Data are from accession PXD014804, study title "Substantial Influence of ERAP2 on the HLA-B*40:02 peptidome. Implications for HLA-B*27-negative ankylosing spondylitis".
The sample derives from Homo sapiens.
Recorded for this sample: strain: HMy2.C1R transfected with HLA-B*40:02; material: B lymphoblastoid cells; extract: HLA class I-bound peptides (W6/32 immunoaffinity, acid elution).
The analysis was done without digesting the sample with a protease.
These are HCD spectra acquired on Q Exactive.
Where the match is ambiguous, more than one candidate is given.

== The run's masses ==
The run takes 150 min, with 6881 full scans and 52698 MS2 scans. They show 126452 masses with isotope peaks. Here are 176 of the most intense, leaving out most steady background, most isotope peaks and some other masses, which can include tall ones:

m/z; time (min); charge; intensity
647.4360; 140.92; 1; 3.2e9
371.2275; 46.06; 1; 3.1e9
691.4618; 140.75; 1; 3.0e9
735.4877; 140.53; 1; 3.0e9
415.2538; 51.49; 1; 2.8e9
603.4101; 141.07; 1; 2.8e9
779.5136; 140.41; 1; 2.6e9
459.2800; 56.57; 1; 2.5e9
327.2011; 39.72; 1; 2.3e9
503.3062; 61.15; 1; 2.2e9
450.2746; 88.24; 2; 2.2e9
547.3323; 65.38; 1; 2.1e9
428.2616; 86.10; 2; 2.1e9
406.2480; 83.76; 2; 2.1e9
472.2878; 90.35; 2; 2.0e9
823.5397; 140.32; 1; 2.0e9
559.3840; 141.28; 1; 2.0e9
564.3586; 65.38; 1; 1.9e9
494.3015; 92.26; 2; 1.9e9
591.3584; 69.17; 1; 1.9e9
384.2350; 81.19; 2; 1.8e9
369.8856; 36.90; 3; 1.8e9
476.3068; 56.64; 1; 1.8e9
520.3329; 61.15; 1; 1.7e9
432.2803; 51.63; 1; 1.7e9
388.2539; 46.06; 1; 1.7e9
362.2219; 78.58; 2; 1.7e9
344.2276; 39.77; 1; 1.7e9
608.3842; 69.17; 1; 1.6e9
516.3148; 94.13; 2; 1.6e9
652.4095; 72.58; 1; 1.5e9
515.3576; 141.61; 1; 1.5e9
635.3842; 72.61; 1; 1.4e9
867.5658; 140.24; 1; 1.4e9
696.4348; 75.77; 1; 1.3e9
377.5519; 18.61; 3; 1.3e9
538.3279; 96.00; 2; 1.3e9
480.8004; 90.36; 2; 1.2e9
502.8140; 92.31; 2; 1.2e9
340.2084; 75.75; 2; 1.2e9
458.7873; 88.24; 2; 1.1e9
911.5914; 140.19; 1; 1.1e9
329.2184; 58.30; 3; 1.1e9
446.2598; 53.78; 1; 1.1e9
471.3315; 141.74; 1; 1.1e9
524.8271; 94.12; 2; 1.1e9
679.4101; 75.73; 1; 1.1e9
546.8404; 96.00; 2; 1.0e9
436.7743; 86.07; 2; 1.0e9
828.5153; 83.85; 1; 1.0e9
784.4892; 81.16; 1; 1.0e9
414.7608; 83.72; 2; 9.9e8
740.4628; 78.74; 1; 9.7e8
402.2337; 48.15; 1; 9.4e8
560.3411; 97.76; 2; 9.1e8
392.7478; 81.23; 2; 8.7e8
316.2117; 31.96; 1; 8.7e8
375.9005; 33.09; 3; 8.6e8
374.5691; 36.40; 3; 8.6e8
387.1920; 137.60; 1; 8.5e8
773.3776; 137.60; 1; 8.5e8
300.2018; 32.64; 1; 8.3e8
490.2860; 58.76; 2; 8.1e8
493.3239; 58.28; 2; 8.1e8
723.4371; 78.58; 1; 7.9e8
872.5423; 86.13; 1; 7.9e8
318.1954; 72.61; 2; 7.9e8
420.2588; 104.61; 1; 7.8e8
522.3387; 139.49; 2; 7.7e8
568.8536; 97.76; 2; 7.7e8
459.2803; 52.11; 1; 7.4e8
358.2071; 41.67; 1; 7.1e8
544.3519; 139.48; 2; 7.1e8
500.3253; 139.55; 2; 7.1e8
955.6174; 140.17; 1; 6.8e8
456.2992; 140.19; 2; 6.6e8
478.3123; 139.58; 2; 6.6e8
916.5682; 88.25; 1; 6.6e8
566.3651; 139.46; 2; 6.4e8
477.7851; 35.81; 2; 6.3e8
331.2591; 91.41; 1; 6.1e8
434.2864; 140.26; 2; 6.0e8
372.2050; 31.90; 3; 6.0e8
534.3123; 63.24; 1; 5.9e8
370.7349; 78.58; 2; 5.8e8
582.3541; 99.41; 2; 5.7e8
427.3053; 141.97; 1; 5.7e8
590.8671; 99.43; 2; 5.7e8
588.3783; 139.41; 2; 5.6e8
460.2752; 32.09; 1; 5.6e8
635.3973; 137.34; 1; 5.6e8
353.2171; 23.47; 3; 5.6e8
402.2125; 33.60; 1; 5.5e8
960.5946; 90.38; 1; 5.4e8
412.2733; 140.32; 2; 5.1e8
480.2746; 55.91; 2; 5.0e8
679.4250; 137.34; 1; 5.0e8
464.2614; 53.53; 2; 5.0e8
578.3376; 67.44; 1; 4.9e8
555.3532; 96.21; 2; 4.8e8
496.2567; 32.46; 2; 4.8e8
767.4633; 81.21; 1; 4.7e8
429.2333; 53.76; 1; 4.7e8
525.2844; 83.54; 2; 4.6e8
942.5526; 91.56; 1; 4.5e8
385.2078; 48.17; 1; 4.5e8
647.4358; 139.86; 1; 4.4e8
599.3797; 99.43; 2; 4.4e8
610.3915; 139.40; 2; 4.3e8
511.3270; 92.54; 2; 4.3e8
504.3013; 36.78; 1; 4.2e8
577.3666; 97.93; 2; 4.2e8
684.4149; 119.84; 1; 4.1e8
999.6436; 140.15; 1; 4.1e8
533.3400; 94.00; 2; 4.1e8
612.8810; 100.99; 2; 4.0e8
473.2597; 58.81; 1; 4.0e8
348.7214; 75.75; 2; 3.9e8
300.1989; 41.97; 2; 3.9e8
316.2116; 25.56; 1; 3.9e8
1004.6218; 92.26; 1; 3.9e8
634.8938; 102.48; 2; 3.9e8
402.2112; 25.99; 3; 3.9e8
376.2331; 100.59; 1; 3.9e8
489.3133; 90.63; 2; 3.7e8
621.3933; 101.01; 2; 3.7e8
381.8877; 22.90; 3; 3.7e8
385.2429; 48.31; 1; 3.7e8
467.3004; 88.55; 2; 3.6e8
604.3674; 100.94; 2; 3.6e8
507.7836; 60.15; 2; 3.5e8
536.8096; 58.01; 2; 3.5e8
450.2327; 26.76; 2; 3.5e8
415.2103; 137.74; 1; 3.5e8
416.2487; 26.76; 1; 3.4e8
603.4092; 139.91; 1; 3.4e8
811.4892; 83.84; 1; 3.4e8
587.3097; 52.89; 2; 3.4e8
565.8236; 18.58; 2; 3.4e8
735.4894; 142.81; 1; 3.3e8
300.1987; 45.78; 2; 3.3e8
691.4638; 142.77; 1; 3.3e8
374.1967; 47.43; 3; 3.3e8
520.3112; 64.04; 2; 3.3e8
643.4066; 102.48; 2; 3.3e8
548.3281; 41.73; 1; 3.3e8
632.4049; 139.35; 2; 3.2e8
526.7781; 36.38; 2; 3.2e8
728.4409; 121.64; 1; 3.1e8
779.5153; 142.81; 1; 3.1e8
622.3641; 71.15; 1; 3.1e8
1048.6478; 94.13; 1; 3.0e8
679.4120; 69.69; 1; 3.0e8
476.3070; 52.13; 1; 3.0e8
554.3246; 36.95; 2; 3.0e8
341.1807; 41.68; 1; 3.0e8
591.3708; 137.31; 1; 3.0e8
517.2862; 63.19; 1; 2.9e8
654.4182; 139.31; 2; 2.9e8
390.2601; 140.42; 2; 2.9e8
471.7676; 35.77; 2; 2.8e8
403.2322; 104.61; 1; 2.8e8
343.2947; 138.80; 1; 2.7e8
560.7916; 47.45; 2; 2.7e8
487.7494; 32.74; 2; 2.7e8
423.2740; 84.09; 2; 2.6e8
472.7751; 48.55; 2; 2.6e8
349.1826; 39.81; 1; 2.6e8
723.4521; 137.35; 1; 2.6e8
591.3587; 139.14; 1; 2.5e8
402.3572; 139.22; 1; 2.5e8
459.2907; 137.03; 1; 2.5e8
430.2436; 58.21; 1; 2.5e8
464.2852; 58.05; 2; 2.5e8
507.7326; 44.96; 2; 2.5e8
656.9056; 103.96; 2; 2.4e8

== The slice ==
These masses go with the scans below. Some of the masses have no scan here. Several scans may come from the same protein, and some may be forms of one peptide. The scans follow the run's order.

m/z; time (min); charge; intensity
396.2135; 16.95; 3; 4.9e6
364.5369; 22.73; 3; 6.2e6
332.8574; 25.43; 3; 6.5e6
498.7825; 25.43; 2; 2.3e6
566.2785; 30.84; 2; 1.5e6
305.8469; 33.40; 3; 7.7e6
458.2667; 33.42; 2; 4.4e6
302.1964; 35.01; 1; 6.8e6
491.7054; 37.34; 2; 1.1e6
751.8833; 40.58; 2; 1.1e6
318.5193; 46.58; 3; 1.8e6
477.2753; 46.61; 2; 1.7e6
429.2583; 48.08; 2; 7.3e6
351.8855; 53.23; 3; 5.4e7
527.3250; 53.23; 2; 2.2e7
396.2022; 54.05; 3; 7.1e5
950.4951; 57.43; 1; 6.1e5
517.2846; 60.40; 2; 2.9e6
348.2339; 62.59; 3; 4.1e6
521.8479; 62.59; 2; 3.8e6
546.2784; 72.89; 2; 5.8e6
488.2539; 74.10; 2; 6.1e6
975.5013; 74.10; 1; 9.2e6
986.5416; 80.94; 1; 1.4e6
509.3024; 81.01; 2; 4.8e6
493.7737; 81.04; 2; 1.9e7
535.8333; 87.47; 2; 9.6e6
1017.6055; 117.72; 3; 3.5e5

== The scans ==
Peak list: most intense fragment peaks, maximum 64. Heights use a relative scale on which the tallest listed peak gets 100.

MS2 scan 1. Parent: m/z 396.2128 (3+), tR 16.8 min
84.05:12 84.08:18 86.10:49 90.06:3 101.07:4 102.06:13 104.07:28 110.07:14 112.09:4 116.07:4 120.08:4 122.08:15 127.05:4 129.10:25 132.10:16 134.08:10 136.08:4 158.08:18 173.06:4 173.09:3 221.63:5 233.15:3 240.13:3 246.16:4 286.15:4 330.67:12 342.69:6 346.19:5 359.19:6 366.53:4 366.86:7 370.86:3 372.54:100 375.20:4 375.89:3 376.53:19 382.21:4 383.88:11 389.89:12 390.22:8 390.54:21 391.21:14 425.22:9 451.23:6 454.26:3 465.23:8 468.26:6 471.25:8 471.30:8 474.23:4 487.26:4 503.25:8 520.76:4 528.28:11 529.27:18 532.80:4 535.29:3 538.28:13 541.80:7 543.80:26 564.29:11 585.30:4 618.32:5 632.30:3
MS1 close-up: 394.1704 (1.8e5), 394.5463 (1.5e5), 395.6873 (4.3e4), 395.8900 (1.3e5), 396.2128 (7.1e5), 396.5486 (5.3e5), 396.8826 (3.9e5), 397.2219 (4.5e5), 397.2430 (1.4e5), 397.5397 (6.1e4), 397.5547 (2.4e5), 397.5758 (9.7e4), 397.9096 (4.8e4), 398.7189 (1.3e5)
Best hit: RERLEQERA (prob. 0.99)
Protein: Rho guanine nucleotide exchange factor 18 (ARHGEF18, Q6ZSZ5)
Fragment annotation: 90.06 -> y1; 246.16 -> y2; 375.20 -> y3; 503.25 -> y4; 632.30 -> y5; 286.15 -> b2; 221.63 -> b3^2; 342.69 -> b5^2; 471.25 -> b7^2; 425.22 -> b3-NH3; 390.22 -> parent-H2O^3; 390.54 -> parent-NH3^3; 84.05 -> E-H2O immonium; 86.10 -> L/I immonium; 101.07 -> Q immonium; 102.06 -> E immonium; 112.09 -> R-NH3 immonium

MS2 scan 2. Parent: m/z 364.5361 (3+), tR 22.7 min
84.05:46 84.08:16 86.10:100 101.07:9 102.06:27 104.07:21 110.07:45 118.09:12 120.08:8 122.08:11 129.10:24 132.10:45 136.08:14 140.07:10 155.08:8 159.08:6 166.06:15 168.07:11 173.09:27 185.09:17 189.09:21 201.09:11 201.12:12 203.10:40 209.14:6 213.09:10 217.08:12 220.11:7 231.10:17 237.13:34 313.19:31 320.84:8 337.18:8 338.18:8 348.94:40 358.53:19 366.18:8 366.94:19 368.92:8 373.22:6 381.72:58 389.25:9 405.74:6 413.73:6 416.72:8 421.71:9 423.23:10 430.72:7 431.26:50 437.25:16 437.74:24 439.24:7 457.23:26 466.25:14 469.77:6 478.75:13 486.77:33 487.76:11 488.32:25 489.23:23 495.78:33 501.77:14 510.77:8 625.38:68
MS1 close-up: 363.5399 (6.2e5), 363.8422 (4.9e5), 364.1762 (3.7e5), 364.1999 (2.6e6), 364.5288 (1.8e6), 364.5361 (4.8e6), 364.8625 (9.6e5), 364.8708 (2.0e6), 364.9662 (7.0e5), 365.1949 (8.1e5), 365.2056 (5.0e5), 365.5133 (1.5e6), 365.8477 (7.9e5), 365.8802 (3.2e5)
Best hit: TEVHHVRTL (prob. 0.99)
Protein: Rho guanine nucleotide exchange factor 18 (ARHGEF18, Q6ZSZ5)
Fragment annotation: 132.10 -> y1; 389.25 -> y3; 488.32 -> y4; 625.38 -> y5; 313.19 -> y5^2; 381.72 -> y6^2; 431.26 -> y7^2; 495.78 -> y8^2; 231.10 -> b2; 486.77 -> y8-H2O^2; 213.09 -> b2-H2O; 203.10 -> a2; 358.53 -> parent-H2O^3; 209.14 -> int. VH-CO; 237.13 -> int. VH; 366.18 -> int. EVH; 84.05 -> E-H2O immonium; 86.10 -> L/I immonium; 102.06 -> E immonium; 110.07 -> H immonium

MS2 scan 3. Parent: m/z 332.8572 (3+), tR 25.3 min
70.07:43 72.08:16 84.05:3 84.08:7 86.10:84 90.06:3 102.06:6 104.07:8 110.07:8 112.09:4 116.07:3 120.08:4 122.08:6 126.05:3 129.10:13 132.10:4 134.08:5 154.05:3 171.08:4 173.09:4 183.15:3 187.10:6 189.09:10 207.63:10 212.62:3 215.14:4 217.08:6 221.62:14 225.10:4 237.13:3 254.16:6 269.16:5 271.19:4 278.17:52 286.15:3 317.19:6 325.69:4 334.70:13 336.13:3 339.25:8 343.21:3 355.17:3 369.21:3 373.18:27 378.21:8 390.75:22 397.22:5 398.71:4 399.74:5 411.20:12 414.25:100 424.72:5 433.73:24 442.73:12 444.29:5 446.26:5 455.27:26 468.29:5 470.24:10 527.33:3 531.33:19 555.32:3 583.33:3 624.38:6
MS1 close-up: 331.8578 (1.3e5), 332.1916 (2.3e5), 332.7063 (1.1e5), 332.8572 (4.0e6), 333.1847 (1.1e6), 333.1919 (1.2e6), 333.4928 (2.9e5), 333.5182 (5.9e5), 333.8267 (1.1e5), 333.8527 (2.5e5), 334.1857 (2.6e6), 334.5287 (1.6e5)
Best hit: SERPLPRAA (prob. 0.99)
Protein: Sterol regulatory element-binding protein 1 (SREBF1, P36956)
Fragment annotation: 90.06 -> y1; 317.19 -> y3; 414.25 -> y4; 207.63 -> y4^2; 527.33 -> y5; 624.38 -> y6; 390.75 -> y7^2; 455.27 -> y8^2; 217.08 -> b2; 373.18 -> b3; 187.10 -> b3^2; 470.24 -> b4; 397.22 -> y4-NH3; 446.26 -> y8-H2O^2; 355.17 -> b3-H2O; 189.09 -> a2; 254.16 -> int. RP; 286.15 -> int. ER; 70.07 -> P immonium; 84.05 -> E-H2O immonium; 86.10 -> L/I immonium; 102.06 -> E immonium; 112.09 -> R-NH3 immonium

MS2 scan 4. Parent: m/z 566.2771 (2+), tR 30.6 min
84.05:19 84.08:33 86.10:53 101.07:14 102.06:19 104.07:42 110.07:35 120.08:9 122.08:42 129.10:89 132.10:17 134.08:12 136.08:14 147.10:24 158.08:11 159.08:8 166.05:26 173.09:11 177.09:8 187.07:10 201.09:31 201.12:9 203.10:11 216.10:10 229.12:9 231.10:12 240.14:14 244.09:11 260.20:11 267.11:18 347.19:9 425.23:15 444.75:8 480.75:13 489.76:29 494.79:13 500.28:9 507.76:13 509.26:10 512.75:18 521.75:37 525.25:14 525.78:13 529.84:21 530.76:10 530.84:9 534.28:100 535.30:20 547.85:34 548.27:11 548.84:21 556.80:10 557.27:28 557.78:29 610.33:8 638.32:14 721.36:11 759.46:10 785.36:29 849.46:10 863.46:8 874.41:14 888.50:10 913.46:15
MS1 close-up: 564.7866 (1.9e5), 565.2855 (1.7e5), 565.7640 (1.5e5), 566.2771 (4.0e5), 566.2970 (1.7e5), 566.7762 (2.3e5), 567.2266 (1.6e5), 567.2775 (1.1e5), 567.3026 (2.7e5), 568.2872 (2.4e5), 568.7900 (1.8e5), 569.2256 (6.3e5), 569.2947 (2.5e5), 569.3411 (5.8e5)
Best hit: (-17.03)-QEQRIM(+15.99)KEA (prob. 0.90)
Protein: DDB1- and CUL4-associated factor 13 (DCAF13, Q9NV06)
Fragment annotation: 347.19 -> y3; 638.32 -> b5; 785.36 -> b6; 913.46 -> b7; 521.75 -> b8^2; 201.09 -> y2-H2O; 721.36 -> b6-CH4SO; 849.46 -> b7-CH4SO; 512.75 -> b8-H2O^2; 84.05 -> a1; 610.33 -> a5; 557.27 -> parent-H2O^2; 84.08 -> K-NH3 immonium; 86.10 -> L/I immonium; 101.07 -> Q immonium; 102.06 -> E immonium

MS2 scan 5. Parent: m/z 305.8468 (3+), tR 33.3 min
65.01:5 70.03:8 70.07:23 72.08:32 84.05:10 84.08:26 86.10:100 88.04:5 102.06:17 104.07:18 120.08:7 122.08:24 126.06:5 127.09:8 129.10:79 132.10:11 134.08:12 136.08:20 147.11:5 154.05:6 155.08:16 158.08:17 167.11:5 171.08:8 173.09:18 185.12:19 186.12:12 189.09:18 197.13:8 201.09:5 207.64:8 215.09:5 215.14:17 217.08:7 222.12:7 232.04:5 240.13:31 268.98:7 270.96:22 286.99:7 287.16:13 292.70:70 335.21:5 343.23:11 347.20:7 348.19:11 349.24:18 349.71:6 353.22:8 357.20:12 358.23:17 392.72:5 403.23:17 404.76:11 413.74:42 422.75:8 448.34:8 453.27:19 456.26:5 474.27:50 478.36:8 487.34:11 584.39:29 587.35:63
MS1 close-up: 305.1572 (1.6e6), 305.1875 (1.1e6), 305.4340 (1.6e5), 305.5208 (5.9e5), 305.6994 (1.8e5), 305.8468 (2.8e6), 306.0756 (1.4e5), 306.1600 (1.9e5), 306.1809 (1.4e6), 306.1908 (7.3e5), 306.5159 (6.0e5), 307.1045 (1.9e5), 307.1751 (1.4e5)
Best hit: AEKLARDL (prob. 0.99)
Protein: Cell division control protein 42 homolog (CDC42, P60953)
Fragment annotation: 132.10 -> y1; 403.23 -> y3; 474.27 -> y4; 587.35 -> y5; 358.23 -> y6^2; 422.75 -> y7^2; 201.09 -> b2; 335.21 -> b6^2; 392.72 -> b7^2; 456.26 -> y4-H2O; 349.71 -> y6-NH3^2; 413.74 -> y7-H2O^2; 173.09 -> a2; 84.05 -> E-H2O immonium; 84.08 -> K-NH3 immonium; 86.10 -> L/I immonium; 88.04 -> D immonium; 102.06 -> E immonium

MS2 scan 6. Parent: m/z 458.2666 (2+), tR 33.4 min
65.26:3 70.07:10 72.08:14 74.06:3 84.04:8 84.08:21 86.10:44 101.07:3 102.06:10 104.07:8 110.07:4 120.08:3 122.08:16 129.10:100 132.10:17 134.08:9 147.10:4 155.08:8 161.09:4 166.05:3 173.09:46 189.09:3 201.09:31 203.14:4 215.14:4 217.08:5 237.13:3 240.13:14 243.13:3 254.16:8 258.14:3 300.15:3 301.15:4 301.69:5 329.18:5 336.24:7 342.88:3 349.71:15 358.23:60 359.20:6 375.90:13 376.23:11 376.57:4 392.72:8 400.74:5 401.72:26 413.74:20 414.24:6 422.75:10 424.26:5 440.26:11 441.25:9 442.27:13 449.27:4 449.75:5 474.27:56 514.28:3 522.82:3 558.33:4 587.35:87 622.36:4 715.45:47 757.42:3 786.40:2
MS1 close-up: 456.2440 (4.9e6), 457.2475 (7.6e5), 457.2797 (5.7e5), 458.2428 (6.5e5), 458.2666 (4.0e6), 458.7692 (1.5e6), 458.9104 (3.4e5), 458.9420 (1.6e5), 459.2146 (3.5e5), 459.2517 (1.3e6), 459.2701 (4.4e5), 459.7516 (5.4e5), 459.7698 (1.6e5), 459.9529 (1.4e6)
The same neutral mass as scan 5, at another charge and at about the same time. The peaks in common include that scan's b2, b7^2, y1, y4, y5, y6^2 and y7^2.
Best hit: AEKLARDL (prob. 0.85) or AEKLDRLA (prob. 0.15)
The evidence is split between these peptides.
Protein: Cell division control protein 42 homolog (CDC42, P60953)
Fragment annotation (best match): 132.10 -> y1; 474.27 -> y4; 587.35 -> y5; 715.45 -> y6; 358.23 -> y6^2; 422.75 -> y7^2; 201.09 -> b2; 329.18 -> b3; 442.27 -> b4; 392.72 -> b7^2; 349.71 -> y6-NH3^2; 413.74 -> y7-H2O^2; 414.24 -> y7-NH3^2; 424.26 -> b4-H2O; 173.09 -> a2; 449.75 -> parent-NH3^2; 240.13 -> int. EK-H2O; 258.14 -> int. EK; 84.04 -> E-H2O immonium; 84.08 -> K-NH3 immonium; 86.10 -> L/I immonium; 102.06 -> E immonium

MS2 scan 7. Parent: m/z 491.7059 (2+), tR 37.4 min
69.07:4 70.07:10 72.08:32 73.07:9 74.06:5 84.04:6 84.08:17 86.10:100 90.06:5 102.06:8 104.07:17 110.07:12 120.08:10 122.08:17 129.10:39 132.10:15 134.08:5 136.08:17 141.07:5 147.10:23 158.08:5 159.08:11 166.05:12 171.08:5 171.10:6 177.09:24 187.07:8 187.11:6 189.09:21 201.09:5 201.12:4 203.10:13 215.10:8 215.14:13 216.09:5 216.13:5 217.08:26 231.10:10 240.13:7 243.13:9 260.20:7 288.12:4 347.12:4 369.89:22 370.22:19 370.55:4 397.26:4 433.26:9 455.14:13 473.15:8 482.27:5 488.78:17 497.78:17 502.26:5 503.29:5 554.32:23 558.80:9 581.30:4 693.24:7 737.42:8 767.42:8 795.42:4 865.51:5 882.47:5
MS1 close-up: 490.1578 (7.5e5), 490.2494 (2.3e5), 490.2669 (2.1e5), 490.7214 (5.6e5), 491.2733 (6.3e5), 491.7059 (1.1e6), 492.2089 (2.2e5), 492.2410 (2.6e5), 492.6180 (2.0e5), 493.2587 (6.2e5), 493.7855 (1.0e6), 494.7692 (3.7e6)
Best hit: TEAEDM(+15.99)ISA (prob. 0.99)
Protein: Tyrosine-protein kinase BAZ1B (BAZ1B, Q9UIG0)
Fragment annotation: 90.06 -> y1; 177.09 -> y2; 231.10 -> b2; 693.24 -> b6; 159.08 -> y2-H2O; 74.06 -> a1; 203.10 -> a2; 84.04 -> E-H2O immonium; 86.10 -> L/I immonium; 102.06 -> E immonium

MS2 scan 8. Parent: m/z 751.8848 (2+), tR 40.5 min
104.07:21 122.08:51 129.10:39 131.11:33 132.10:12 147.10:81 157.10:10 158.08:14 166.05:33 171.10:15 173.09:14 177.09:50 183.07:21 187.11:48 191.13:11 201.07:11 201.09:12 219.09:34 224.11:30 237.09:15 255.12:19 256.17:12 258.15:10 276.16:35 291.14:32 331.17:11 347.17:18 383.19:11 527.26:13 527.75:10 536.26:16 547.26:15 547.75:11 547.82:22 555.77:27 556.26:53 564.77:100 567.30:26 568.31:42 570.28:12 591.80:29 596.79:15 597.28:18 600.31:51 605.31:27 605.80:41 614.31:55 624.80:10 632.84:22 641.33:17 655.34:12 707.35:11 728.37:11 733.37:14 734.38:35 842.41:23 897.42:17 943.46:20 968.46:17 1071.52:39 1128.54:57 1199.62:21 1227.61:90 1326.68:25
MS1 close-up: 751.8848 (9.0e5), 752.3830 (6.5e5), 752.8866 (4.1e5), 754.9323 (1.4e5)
Best hit: AENGRLSNTQGVVSA (prob. 0.99)
Protein: ATP synthase peripheral stalk subunit OSCP, mitochondrial (ATP5PO, P48047)
Fragment annotation: 177.09 -> y2; 276.16 -> y3; 201.09 -> b2; 641.33 -> b6; 728.37 -> b7; 842.41 -> b8; 943.46 -> b9; 1071.52 -> b10; 536.26 -> b10^2; 1128.54 -> b11; 564.77 -> b11^2; 1227.61 -> b12; 614.31 -> b12^2; 1326.68 -> b13; 707.35 -> b14^2; 258.15 -> y3-H2O; 527.26 -> b10-H2O^2; 527.75 -> b10-NH3^2; 555.77 -> b11-H2O^2; 556.26 -> b11-NH3^2; 605.31 -> b12-H2O^2; 605.80 -> b12-NH3^2; 655.34 -> b13-NH3^2; 173.09 -> a2; 1199.62 -> a12; 129.10 -> int. GV-CO; 157.10 -> int. GV; 187.11 -> int. VS; 256.17 -> int. GVV

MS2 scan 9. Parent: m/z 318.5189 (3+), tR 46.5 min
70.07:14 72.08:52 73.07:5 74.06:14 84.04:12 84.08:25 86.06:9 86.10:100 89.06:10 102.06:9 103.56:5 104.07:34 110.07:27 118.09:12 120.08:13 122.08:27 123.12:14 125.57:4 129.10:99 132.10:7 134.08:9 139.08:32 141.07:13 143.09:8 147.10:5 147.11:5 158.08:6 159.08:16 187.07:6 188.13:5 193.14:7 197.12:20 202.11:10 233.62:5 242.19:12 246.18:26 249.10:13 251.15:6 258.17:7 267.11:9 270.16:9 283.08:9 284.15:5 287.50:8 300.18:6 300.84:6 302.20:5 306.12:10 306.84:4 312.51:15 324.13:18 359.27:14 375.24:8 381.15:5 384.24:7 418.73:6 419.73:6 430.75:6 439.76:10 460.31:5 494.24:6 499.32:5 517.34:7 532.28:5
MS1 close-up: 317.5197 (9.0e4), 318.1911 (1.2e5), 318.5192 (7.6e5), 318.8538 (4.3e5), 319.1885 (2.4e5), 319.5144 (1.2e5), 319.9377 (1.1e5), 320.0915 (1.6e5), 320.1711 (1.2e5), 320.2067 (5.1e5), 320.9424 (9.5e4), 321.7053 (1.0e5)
Best hit: GEHLGTLKV (prob. 0.99)
Protein: WD repeat-containing protein 35 (WDR35, Q9P2L0)
Fragment annotation: 118.09 -> y1; 246.18 -> y2; 359.27 -> y3; 460.31 -> y4; 517.34 -> y5; 384.24 -> y7^2; 187.07 -> b2; 324.13 -> b3; 494.24 -> b5; 418.73 -> b8^2; 499.32 -> y5-H2O; 375.24 -> y7-H2O^2; 439.76 -> y8-H2O^2; 306.12 -> b3-H2O; 159.08 -> a2; 312.51 -> parent-H2O^3; 72.08 -> V immonium; 74.06 -> T immonium; 84.04 -> E-H2O immonium; 84.08 -> K-NH3 immonium; 86.10 -> L/I immonium; 102.06 -> E immonium; 110.07 -> H immonium

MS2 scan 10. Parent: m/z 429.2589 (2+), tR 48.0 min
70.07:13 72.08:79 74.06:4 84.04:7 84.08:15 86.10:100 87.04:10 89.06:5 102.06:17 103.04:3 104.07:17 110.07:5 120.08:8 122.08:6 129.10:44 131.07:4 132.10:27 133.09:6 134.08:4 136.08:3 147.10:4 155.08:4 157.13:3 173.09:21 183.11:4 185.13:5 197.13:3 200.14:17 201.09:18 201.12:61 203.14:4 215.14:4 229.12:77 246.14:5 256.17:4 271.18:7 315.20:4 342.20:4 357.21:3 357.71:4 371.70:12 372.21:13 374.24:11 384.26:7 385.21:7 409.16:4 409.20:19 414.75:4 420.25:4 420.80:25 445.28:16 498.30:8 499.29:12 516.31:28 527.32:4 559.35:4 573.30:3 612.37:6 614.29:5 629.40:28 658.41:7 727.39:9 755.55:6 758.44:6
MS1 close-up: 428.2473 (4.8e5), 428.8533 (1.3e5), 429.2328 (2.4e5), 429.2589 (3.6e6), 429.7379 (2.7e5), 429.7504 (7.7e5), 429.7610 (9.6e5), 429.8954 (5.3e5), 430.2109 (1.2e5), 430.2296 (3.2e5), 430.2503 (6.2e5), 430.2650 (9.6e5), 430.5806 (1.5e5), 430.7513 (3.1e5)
Best hit: VEIAAKNL (prob. 0.99)
Protein: Peroxisomal acyl-coenzyme A oxidase 1 (ACOX1, Q15067)
Fragment annotation: 132.10 -> y1; 246.14 -> y2; 374.24 -> y3; 445.28 -> y4; 516.31 -> y5; 629.40 -> y6; 315.20 -> y6^2; 758.44 -> y7; 229.12 -> b2; 342.20 -> b3; 612.37 -> b6; 357.21 -> y3-NH3; 201.12 -> a2; 420.25 -> parent-H2O^2; 157.13 -> int. IA-CO; 185.13 -> int. IA; 200.14 -> int. AK; 256.17 -> int. IAA; 271.18 -> int. AAK; 384.26 -> int. IAAK; 72.08 -> V immonium; 84.04 -> E-H2O immonium; 84.08 -> K-NH3 immonium; 86.10 -> L/I immonium; 102.06 -> E immonium

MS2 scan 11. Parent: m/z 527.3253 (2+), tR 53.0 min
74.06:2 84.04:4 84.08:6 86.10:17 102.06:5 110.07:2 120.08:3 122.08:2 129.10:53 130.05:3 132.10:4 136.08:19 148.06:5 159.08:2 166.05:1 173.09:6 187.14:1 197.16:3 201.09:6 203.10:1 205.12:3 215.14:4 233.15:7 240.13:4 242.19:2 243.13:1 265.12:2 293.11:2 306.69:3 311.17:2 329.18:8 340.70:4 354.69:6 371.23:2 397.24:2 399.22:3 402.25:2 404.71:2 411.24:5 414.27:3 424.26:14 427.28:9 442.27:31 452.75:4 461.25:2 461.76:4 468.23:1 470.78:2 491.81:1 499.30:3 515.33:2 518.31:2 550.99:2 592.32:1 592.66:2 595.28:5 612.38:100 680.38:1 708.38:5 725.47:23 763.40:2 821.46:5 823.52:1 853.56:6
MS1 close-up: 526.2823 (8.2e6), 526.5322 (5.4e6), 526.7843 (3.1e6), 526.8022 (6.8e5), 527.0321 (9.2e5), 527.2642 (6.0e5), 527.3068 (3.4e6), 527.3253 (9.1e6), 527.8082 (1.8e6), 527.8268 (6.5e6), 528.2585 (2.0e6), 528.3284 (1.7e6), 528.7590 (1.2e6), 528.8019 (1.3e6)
Best hit: AEKLPINRL (prob. 0.99)
Protein: Sterol regulatory element-binding protein 1 (SREBF1, P36956)
Fragment annotation: 132.10 -> y1; 402.25 -> y3; 515.33 -> y4; 612.38 -> y5; 306.69 -> y5^2; 725.47 -> y6; 853.56 -> y7; 427.28 -> y7^2; 491.81 -> y8^2; 201.09 -> b2; 329.18 -> b3; 442.27 -> b4; 311.17 -> b3-H2O; 424.26 -> b4-H2O; 173.09 -> a2; 414.27 -> a4; 242.19 -> int. KL; 371.23 -> int. EKL; 84.04 -> E-H2O immonium; 84.08 -> K-NH3 immonium; 86.10 -> L/I immonium; 102.06 -> E immonium

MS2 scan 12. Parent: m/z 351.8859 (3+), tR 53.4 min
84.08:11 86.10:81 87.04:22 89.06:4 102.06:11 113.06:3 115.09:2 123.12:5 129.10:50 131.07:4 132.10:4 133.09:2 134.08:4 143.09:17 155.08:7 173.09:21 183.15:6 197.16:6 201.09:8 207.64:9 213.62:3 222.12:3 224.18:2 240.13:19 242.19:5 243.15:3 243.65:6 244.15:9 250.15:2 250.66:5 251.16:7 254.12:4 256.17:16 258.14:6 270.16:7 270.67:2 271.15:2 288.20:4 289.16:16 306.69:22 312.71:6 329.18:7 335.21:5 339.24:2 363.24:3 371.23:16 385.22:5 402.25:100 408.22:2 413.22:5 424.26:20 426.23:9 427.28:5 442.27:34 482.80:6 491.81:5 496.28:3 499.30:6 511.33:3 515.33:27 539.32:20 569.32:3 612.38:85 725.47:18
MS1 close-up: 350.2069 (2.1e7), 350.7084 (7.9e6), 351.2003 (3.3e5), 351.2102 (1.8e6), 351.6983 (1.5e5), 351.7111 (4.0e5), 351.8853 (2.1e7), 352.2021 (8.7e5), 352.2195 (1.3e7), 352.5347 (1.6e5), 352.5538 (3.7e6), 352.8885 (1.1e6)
The same neutral mass as scan 11, in a different charge state and at about the same time. Shared peaks include scan 11's y1, y3, y4, y5, y5^2, y6, y7^2 and y8^2.
Best hit: AEKLPINRL (prob. 0.99)
Protein: Sterol regulatory element-binding protein 1 (SREBF1, P36956)
Fragment annotation: 132.10 -> y1; 288.20 -> y2; 402.25 -> y3; 515.33 -> y4; 612.38 -> y5; 306.69 -> y5^2; 725.47 -> y6; 363.24 -> y6^2; 427.28 -> y7^2; 491.81 -> y8^2; 201.09 -> b2; 329.18 -> b3; 442.27 -> b4; 539.32 -> b5; 270.16 -> b5^2; 385.22 -> y3-NH3; 482.80 -> y8-H2O^2; 424.26 -> b4-H2O; 173.09 -> a2; 511.33 -> a5; 240.13 -> int. EK-H2O; 242.19 -> int. KL; 258.14 -> int. EK; 271.15 -> int. NR; 339.24 -> int. KLP; 371.23 -> int. EKL; 84.08 -> K-NH3 immonium; 86.10 -> L/I immonium; 102.06 -> E immonium

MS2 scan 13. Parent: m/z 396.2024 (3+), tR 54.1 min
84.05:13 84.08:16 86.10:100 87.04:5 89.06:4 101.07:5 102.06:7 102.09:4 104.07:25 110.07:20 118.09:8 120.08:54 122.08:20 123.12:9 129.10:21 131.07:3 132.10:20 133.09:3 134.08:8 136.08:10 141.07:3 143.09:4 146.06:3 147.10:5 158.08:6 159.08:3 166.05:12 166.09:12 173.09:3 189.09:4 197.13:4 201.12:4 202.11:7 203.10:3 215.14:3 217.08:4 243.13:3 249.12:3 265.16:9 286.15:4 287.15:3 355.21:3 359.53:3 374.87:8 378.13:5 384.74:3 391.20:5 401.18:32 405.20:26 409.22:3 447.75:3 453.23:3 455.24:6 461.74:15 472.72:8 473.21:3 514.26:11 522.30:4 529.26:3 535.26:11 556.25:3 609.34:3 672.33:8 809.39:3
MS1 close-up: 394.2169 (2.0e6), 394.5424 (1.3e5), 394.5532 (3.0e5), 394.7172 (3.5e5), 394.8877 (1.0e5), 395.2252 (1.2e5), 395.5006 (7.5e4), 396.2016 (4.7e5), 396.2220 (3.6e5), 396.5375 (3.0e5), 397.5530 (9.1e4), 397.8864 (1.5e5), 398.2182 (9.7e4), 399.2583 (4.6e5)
Best hit: REDLSAHLM(+15.99)V (prob. 0.99)
Protein: Proteasome subunit beta type-9 (PSMB9, P28065)
Fragment annotation: 118.09 -> y1; 286.15 -> b2; 401.18 -> b3; 514.26 -> b4; 672.33 -> b6; 809.39 -> b7; 405.20 -> b7^2; 461.74 -> b8^2; 535.26 -> b9^2; 201.12 -> y2-CH4SO; 522.30 -> y5-CH4SO; 609.34 -> y6-CH4SO; 249.12 -> b4-NH3^2; 453.23 -> b8-NH3^2; 374.87 -> parent-CH4SO^3; 409.22 -> int. LSAH; 84.05 -> E-H2O immonium; 86.10 -> L/I immonium; 102.06 -> E immonium; 110.07 -> H immonium

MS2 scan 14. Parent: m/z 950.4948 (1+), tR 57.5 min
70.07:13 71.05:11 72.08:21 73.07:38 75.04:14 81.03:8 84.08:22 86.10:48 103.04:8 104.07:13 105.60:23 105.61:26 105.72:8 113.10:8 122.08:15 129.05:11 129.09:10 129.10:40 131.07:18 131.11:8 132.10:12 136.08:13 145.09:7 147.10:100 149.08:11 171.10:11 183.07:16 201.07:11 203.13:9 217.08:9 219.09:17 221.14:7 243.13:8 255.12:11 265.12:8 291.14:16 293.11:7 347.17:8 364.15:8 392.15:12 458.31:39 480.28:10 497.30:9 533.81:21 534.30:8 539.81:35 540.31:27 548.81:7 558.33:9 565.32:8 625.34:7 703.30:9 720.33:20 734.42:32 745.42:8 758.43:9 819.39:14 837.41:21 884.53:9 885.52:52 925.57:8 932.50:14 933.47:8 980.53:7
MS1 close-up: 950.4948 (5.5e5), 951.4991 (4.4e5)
Best hit: SEFEARVI (prob. 0.99)
Protein: Tyrosine-protein kinase BAZ1B (BAZ1B, Q9UIG0)
Fragment annotation: 132.10 -> y1; 458.31 -> y4; 734.42 -> y6; 217.08 -> b2; 364.15 -> b3; 720.33 -> b6; 703.30 -> b6-NH3; 933.47 -> parent-NH3; 72.08 -> V immonium; 86.10 -> L/I immonium

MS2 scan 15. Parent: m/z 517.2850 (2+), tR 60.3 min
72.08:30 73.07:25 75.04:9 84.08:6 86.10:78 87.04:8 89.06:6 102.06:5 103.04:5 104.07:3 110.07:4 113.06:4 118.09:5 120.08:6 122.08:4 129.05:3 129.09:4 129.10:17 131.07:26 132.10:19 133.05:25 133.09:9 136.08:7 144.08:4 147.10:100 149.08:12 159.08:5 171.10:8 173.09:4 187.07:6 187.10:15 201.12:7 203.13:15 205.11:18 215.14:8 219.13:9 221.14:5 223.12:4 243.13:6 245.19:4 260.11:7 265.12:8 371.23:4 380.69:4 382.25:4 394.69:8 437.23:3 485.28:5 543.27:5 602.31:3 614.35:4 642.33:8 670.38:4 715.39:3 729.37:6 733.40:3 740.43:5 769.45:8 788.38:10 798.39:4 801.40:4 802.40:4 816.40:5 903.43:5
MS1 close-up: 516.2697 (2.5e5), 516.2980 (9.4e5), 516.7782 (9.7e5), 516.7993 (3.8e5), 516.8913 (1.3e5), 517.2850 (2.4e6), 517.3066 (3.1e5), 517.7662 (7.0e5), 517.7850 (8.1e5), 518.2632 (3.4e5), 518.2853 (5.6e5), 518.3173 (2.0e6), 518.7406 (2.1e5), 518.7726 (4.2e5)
Best hit: LEKALDVM(+15.99)V (prob. 0.99)
Protein: Protein S100-A4 (S100A4, P26447)
Fragment annotation: 118.09 -> y1; 265.12 -> y2; 243.13 -> b2; 371.23 -> b3; 670.38 -> b6; 769.45 -> b7; 201.12 -> y2-CH4SO; 215.14 -> a2; 485.28 -> parent-CH4SO^2; 72.08 -> V immonium; 84.08 -> K-NH3 immonium; 86.10 -> L/I immonium; 102.06 -> E immonium

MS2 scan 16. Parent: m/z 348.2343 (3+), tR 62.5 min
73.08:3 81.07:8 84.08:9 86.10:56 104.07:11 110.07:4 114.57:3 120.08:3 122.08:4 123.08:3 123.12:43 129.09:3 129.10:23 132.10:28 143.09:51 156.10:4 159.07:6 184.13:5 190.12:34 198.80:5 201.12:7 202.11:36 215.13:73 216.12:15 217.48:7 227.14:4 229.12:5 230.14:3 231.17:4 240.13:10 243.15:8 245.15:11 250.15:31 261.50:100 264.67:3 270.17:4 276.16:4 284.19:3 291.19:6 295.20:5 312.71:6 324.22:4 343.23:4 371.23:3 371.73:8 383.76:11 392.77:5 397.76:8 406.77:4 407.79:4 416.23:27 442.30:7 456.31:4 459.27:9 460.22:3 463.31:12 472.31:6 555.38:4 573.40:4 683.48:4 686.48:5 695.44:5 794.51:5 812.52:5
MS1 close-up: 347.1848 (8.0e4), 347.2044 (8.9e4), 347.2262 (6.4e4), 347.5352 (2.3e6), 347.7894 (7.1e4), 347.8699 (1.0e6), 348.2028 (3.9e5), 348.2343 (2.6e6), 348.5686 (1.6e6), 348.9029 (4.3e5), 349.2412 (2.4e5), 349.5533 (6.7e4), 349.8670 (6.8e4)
Best hit: VEKLTKLVL (prob. 0.95)
Protein: Exocyst complex component 2 (EXOC2, Q96KP1)
Fragment annotation: 132.10 -> y1; 231.17 -> y2; 573.40 -> y5; 686.48 -> y6; 407.79 -> y7^2; 472.31 -> y8^2; 229.12 -> b2; 812.52 -> b7; 406.77 -> b7^2; 555.38 -> y5-H2O; 463.31 -> y8-H2O^2; 227.14 -> b4-NH3^2; 794.51 -> b7-H2O; 397.76 -> b7-H2O^2; 201.12 -> a2; 343.23 -> int. KLT; 371.23 -> int. EKL; 442.30 -> int. TKLV; 84.08 -> K-NH3 immonium; 86.10 -> L/I immonium

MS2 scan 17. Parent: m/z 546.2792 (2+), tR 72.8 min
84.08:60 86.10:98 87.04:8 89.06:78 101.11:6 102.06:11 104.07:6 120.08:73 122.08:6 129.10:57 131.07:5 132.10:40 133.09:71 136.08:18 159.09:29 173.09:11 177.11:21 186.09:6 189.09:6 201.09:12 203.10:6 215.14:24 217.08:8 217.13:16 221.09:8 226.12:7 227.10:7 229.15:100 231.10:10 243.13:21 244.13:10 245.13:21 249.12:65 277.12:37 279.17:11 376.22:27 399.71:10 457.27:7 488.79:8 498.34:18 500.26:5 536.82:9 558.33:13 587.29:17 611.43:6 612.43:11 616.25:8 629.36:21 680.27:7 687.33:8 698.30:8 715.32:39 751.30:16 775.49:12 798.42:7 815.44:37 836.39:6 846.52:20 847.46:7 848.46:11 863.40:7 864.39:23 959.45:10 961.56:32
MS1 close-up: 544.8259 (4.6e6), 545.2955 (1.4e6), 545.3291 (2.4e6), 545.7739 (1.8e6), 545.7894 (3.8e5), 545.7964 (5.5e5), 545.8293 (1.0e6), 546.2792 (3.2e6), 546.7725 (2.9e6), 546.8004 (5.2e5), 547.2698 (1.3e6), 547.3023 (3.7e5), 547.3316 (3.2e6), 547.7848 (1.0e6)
Best hit: FEWAKNSPL (prob. 0.99)
Protein: Peroxisomal acyl-coenzyme A oxidase 1 (ACOX1, Q15067)
Fragment annotation: 132.10 -> y1; 229.15 -> y2; 558.33 -> y5; 629.36 -> y6; 815.44 -> y7; 277.12 -> b2; 863.40 -> b7; 798.42 -> y7-NH3; 399.71 -> y7-NH3^2; 249.12 -> a2; 500.26 -> int. WAKN; 84.08 -> K-NH3 immonium; 86.10 -> L/I immonium; 101.11 -> K immonium; 102.06 -> E immonium; 120.08 -> F immonium; 159.09 -> W immonium

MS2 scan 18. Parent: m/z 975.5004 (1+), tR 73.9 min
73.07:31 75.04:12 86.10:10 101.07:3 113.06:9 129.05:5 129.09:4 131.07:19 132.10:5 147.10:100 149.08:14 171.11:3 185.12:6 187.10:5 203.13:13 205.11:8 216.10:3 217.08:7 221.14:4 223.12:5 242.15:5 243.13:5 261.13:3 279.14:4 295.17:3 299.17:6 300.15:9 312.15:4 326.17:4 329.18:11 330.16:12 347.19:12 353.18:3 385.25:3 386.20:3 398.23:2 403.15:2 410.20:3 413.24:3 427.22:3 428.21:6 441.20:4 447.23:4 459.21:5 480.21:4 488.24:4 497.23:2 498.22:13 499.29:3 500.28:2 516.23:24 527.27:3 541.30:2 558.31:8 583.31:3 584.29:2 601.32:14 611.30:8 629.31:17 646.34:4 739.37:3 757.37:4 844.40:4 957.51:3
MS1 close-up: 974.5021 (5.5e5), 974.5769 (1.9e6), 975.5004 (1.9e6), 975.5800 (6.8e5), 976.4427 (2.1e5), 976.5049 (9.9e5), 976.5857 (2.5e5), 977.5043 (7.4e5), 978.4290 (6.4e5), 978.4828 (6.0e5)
Best hit: SEIEGIQSL (prob. 0.99)
Protein: Rho guanine nucleotide exchange factor 18 (ARHGEF18, Q6ZSZ5)
Fragment annotation: 132.10 -> y1; 347.19 -> y3; 646.34 -> y6; 217.08 -> b2; 330.16 -> b3; 459.21 -> b4; 516.23 -> b5; 629.31 -> b6; 757.37 -> b7; 844.40 -> b8; 329.18 -> y3-H2O; 499.29 -> y5-H2O; 441.20 -> b4-H2O; 498.22 -> b5-H2O; 611.30 -> b6-H2O; 739.37 -> b7-H2O; 488.24 -> a5; 601.32 -> a6; 299.17 -> int. GIQ; 300.15 -> int. IEG; 386.20 -> int. GIQS; 428.21 -> int. EGIQ; 86.10 -> L/I immonium; 101.07 -> Q immonium

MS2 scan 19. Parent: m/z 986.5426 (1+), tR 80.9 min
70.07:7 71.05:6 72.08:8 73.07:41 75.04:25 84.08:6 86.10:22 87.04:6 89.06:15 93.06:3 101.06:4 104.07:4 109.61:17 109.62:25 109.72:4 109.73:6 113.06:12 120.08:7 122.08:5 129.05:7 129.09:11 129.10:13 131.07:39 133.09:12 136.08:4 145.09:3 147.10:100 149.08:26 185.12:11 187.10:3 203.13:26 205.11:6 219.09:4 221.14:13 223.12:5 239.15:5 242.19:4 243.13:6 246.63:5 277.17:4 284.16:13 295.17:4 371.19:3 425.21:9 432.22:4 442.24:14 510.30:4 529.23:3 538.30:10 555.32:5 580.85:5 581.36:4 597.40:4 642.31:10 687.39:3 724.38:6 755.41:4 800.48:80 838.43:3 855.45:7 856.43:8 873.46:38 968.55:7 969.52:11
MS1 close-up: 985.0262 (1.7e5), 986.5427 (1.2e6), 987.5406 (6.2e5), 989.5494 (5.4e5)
Best hit: GEVRIWNL (prob. 0.98)
Protein: DDB1- and CUL4-associated factor 13 (DCAF13, Q9NV06)
Fragment annotation: 432.22 -> y3; 800.48 -> y6; 442.24 -> b4; 555.32 -> b5; 855.45 -> b7; 425.21 -> b4-NH3; 538.30 -> b5-NH3; 724.38 -> b6-NH3; 838.43 -> b7-NH3; 969.52 -> parent-NH3; 72.08 -> V immonium; 86.10 -> L/I immonium

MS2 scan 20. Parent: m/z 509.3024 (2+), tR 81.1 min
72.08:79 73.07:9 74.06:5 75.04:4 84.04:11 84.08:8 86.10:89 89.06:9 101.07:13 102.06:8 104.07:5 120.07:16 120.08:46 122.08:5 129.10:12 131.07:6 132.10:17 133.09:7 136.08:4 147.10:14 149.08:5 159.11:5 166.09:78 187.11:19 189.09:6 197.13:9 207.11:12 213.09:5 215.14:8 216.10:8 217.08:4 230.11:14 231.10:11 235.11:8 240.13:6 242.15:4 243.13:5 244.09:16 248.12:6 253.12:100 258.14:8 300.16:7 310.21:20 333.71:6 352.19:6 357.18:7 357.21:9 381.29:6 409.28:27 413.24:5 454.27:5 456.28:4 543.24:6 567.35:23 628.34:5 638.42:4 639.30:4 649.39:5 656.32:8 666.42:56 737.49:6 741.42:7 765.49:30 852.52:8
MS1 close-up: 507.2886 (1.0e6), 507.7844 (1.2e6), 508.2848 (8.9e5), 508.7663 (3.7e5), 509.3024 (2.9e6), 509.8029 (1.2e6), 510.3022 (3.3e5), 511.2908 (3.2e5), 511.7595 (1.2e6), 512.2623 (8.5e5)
Best hit: KEPVLVVSF (prob. 0.99)
Protein: NADH dehydrogenase [ubiquinone] 1 alpha subcomplex subunit 3 (NDUFA3, O95167)
Fragment annotation: 166.09 -> y1; 253.12 -> y2; 352.19 -> y3; 258.14 -> b2; 454.27 -> b4; 567.35 -> b5; 666.42 -> b6; 333.71 -> b6^2; 765.49 -> b7; 852.52 -> b8; 235.11 -> y2-H2O; 240.13 -> b2-H2O; 649.39 -> b6-NH3; 638.42 -> a6; 737.49 -> a7; 159.11 -> int. VS-CO; 187.11 -> int. VS; 197.13 -> int. PV; 310.21 -> int. PVL; 409.28 -> int. PVLV; 72.08 -> V immonium; 84.04 -> E-H2O immonium; 84.08 -> K-NH3 immonium; 86.10 -> L/I immonium; 102.06 -> E immonium; 120.08 -> F immonium

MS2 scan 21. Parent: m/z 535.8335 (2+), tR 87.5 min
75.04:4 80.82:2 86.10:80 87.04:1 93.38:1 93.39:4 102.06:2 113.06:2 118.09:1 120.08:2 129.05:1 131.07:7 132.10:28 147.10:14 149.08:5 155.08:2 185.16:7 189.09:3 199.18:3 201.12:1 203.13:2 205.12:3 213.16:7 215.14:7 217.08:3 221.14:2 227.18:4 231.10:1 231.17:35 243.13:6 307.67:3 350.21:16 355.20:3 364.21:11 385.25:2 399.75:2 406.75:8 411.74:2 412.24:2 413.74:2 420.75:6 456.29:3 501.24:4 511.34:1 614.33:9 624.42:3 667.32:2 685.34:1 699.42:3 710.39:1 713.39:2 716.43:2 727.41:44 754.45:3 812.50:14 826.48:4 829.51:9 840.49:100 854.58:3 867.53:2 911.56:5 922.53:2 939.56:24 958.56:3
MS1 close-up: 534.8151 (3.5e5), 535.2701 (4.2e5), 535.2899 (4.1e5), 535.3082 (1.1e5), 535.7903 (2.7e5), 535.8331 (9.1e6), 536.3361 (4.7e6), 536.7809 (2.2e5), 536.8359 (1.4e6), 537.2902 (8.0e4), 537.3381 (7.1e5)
Best hit: SEQRLLIVL (prob. 0.99)
Protein: Exocyst complex component 2 (EXOC2, Q96KP1)
Fragment annotation: 132.10 -> y1; 231.17 -> y2; 854.58 -> y7; 217.08 -> b2; 501.24 -> b4; 614.33 -> b5; 307.67 -> b5^2; 727.41 -> b6; 364.21 -> b6^2; 840.49 -> b7; 420.75 -> b7^2; 939.56 -> b8; 213.16 -> y2-H2O; 710.39 -> b6-NH3; 355.20 -> b6-H2O^2; 411.74 -> b7-H2O^2; 412.24 -> b7-NH3^2; 189.09 -> a2; 699.42 -> a6; 812.50 -> a7; 911.56 -> a8; 199.18 -> int. LL-CO; 227.18 -> int. LL; 511.34 -> int. QRLL; 86.10 -> L/I immonium; 102.06 -> E immonium

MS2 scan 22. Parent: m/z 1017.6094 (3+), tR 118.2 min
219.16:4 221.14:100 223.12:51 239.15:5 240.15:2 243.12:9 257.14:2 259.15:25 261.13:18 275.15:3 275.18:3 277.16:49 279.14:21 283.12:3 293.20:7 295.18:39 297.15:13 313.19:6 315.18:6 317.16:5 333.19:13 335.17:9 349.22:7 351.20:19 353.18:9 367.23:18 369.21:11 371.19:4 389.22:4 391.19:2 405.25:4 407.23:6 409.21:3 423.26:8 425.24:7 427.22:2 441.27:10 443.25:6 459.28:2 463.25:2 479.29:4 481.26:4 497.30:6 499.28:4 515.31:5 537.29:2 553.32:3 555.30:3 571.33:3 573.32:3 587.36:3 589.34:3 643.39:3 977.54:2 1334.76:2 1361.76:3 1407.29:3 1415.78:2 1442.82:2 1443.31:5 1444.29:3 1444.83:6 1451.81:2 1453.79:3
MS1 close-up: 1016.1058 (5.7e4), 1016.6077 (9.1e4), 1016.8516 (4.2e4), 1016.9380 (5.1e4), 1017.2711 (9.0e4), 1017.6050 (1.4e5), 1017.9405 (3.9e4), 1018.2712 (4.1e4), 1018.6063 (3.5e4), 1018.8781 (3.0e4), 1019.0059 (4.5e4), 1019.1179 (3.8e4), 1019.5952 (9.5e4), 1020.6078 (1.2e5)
Best hit: no reliable match

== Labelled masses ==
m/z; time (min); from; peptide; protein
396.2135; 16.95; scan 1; RERLEQERA; ARHGEF18
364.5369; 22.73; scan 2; TEVHHVRTL; ARHGEF18
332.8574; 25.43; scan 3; SERPLPRAA; SREBF1
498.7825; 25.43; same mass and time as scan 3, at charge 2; SERPLPRAA; SREBF1
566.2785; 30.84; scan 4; (-17.03)-QEQRIM(+15.99)KEA; DCAF13
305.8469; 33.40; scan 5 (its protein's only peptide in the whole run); AEKLARDL; CDC42 (rests on one peptide)
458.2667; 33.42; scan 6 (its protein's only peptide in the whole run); AEKLARDL; CDC42 (rests on one peptide)
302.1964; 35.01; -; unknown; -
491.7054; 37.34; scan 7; TEAEDM(+15.99)ISA; BAZ1B
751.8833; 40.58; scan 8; AENGRLSNTQGVVSA; ATP5PO
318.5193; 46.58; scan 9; GEHLGTLKV; WDR35
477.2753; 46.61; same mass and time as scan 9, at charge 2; GEHLGTLKV; WDR35
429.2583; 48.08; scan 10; VEIAAKNL; ACOX1
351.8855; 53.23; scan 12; AEKLPINRL; SREBF1
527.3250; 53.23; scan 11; AEKLPINRL; SREBF1
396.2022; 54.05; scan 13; REDLSAHLM(+15.99)V; PSMB9
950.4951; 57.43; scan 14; SEFEARVI; BAZ1B
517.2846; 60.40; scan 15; LEKALDVM(+15.99)V; S100A4
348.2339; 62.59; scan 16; VEKLTKLVL; EXOC2
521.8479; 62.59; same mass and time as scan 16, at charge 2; VEKLTKLVL; EXOC2
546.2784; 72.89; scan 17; FEWAKNSPL; ACOX1
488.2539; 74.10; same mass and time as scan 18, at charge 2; SEIEGIQSL; ARHGEF18
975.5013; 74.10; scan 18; SEIEGIQSL; ARHGEF18
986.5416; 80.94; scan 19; GEVRIWNL; DCAF13
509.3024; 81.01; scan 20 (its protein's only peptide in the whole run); KEPVLVVSF; NDUFA3 (rests on one peptide)
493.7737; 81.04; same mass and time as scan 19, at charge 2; GEVRIWNL; DCAF13
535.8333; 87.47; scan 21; SEQRLLIVL; EXOC2
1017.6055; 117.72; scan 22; unknown; -

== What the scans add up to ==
- Scans 1, 2 and 18: 3 peptides of Rho guanine nucleotide exchange factor 18 (ARHGEF18, Q6ZSZ5). These scans cover residues 458-466, 877-885 and 1099-1107 of its 1361 residues.
- Scans 3, 11 and 12: 2 peptides of Sterol regulatory element-binding protein 1 (SREBF1, P36956). These scans cover residues 300-308 and 911-919 of its 1147 residues.
- Scans 4 and 19: 2 peptides of DDB1- and CUL4-associated factor 13 (DCAF13, Q9NV06). These scans cover residues 89-96 and 405-413 of its 445 residues.
- Scans 7 and 14: 2 peptides of Tyrosine-protein kinase BAZ1B (BAZ1B, Q9UIG0). These scans cover residues 833-841 and 1078-1085 of its 1483 residues.
- Scans 10 and 17: 2 peptides of Peroxisomal acyl-coenzyme A oxidase 1 (ACOX1, Q15067). These scans cover residues 495-502 and 633-641 of its 660 residues.
- Scans 16 and 21: 2 peptides of Exocyst complex component 2 (EXOC2, Q96KP1). These scans cover residues 452-460 and 707-715 of its 924 residues.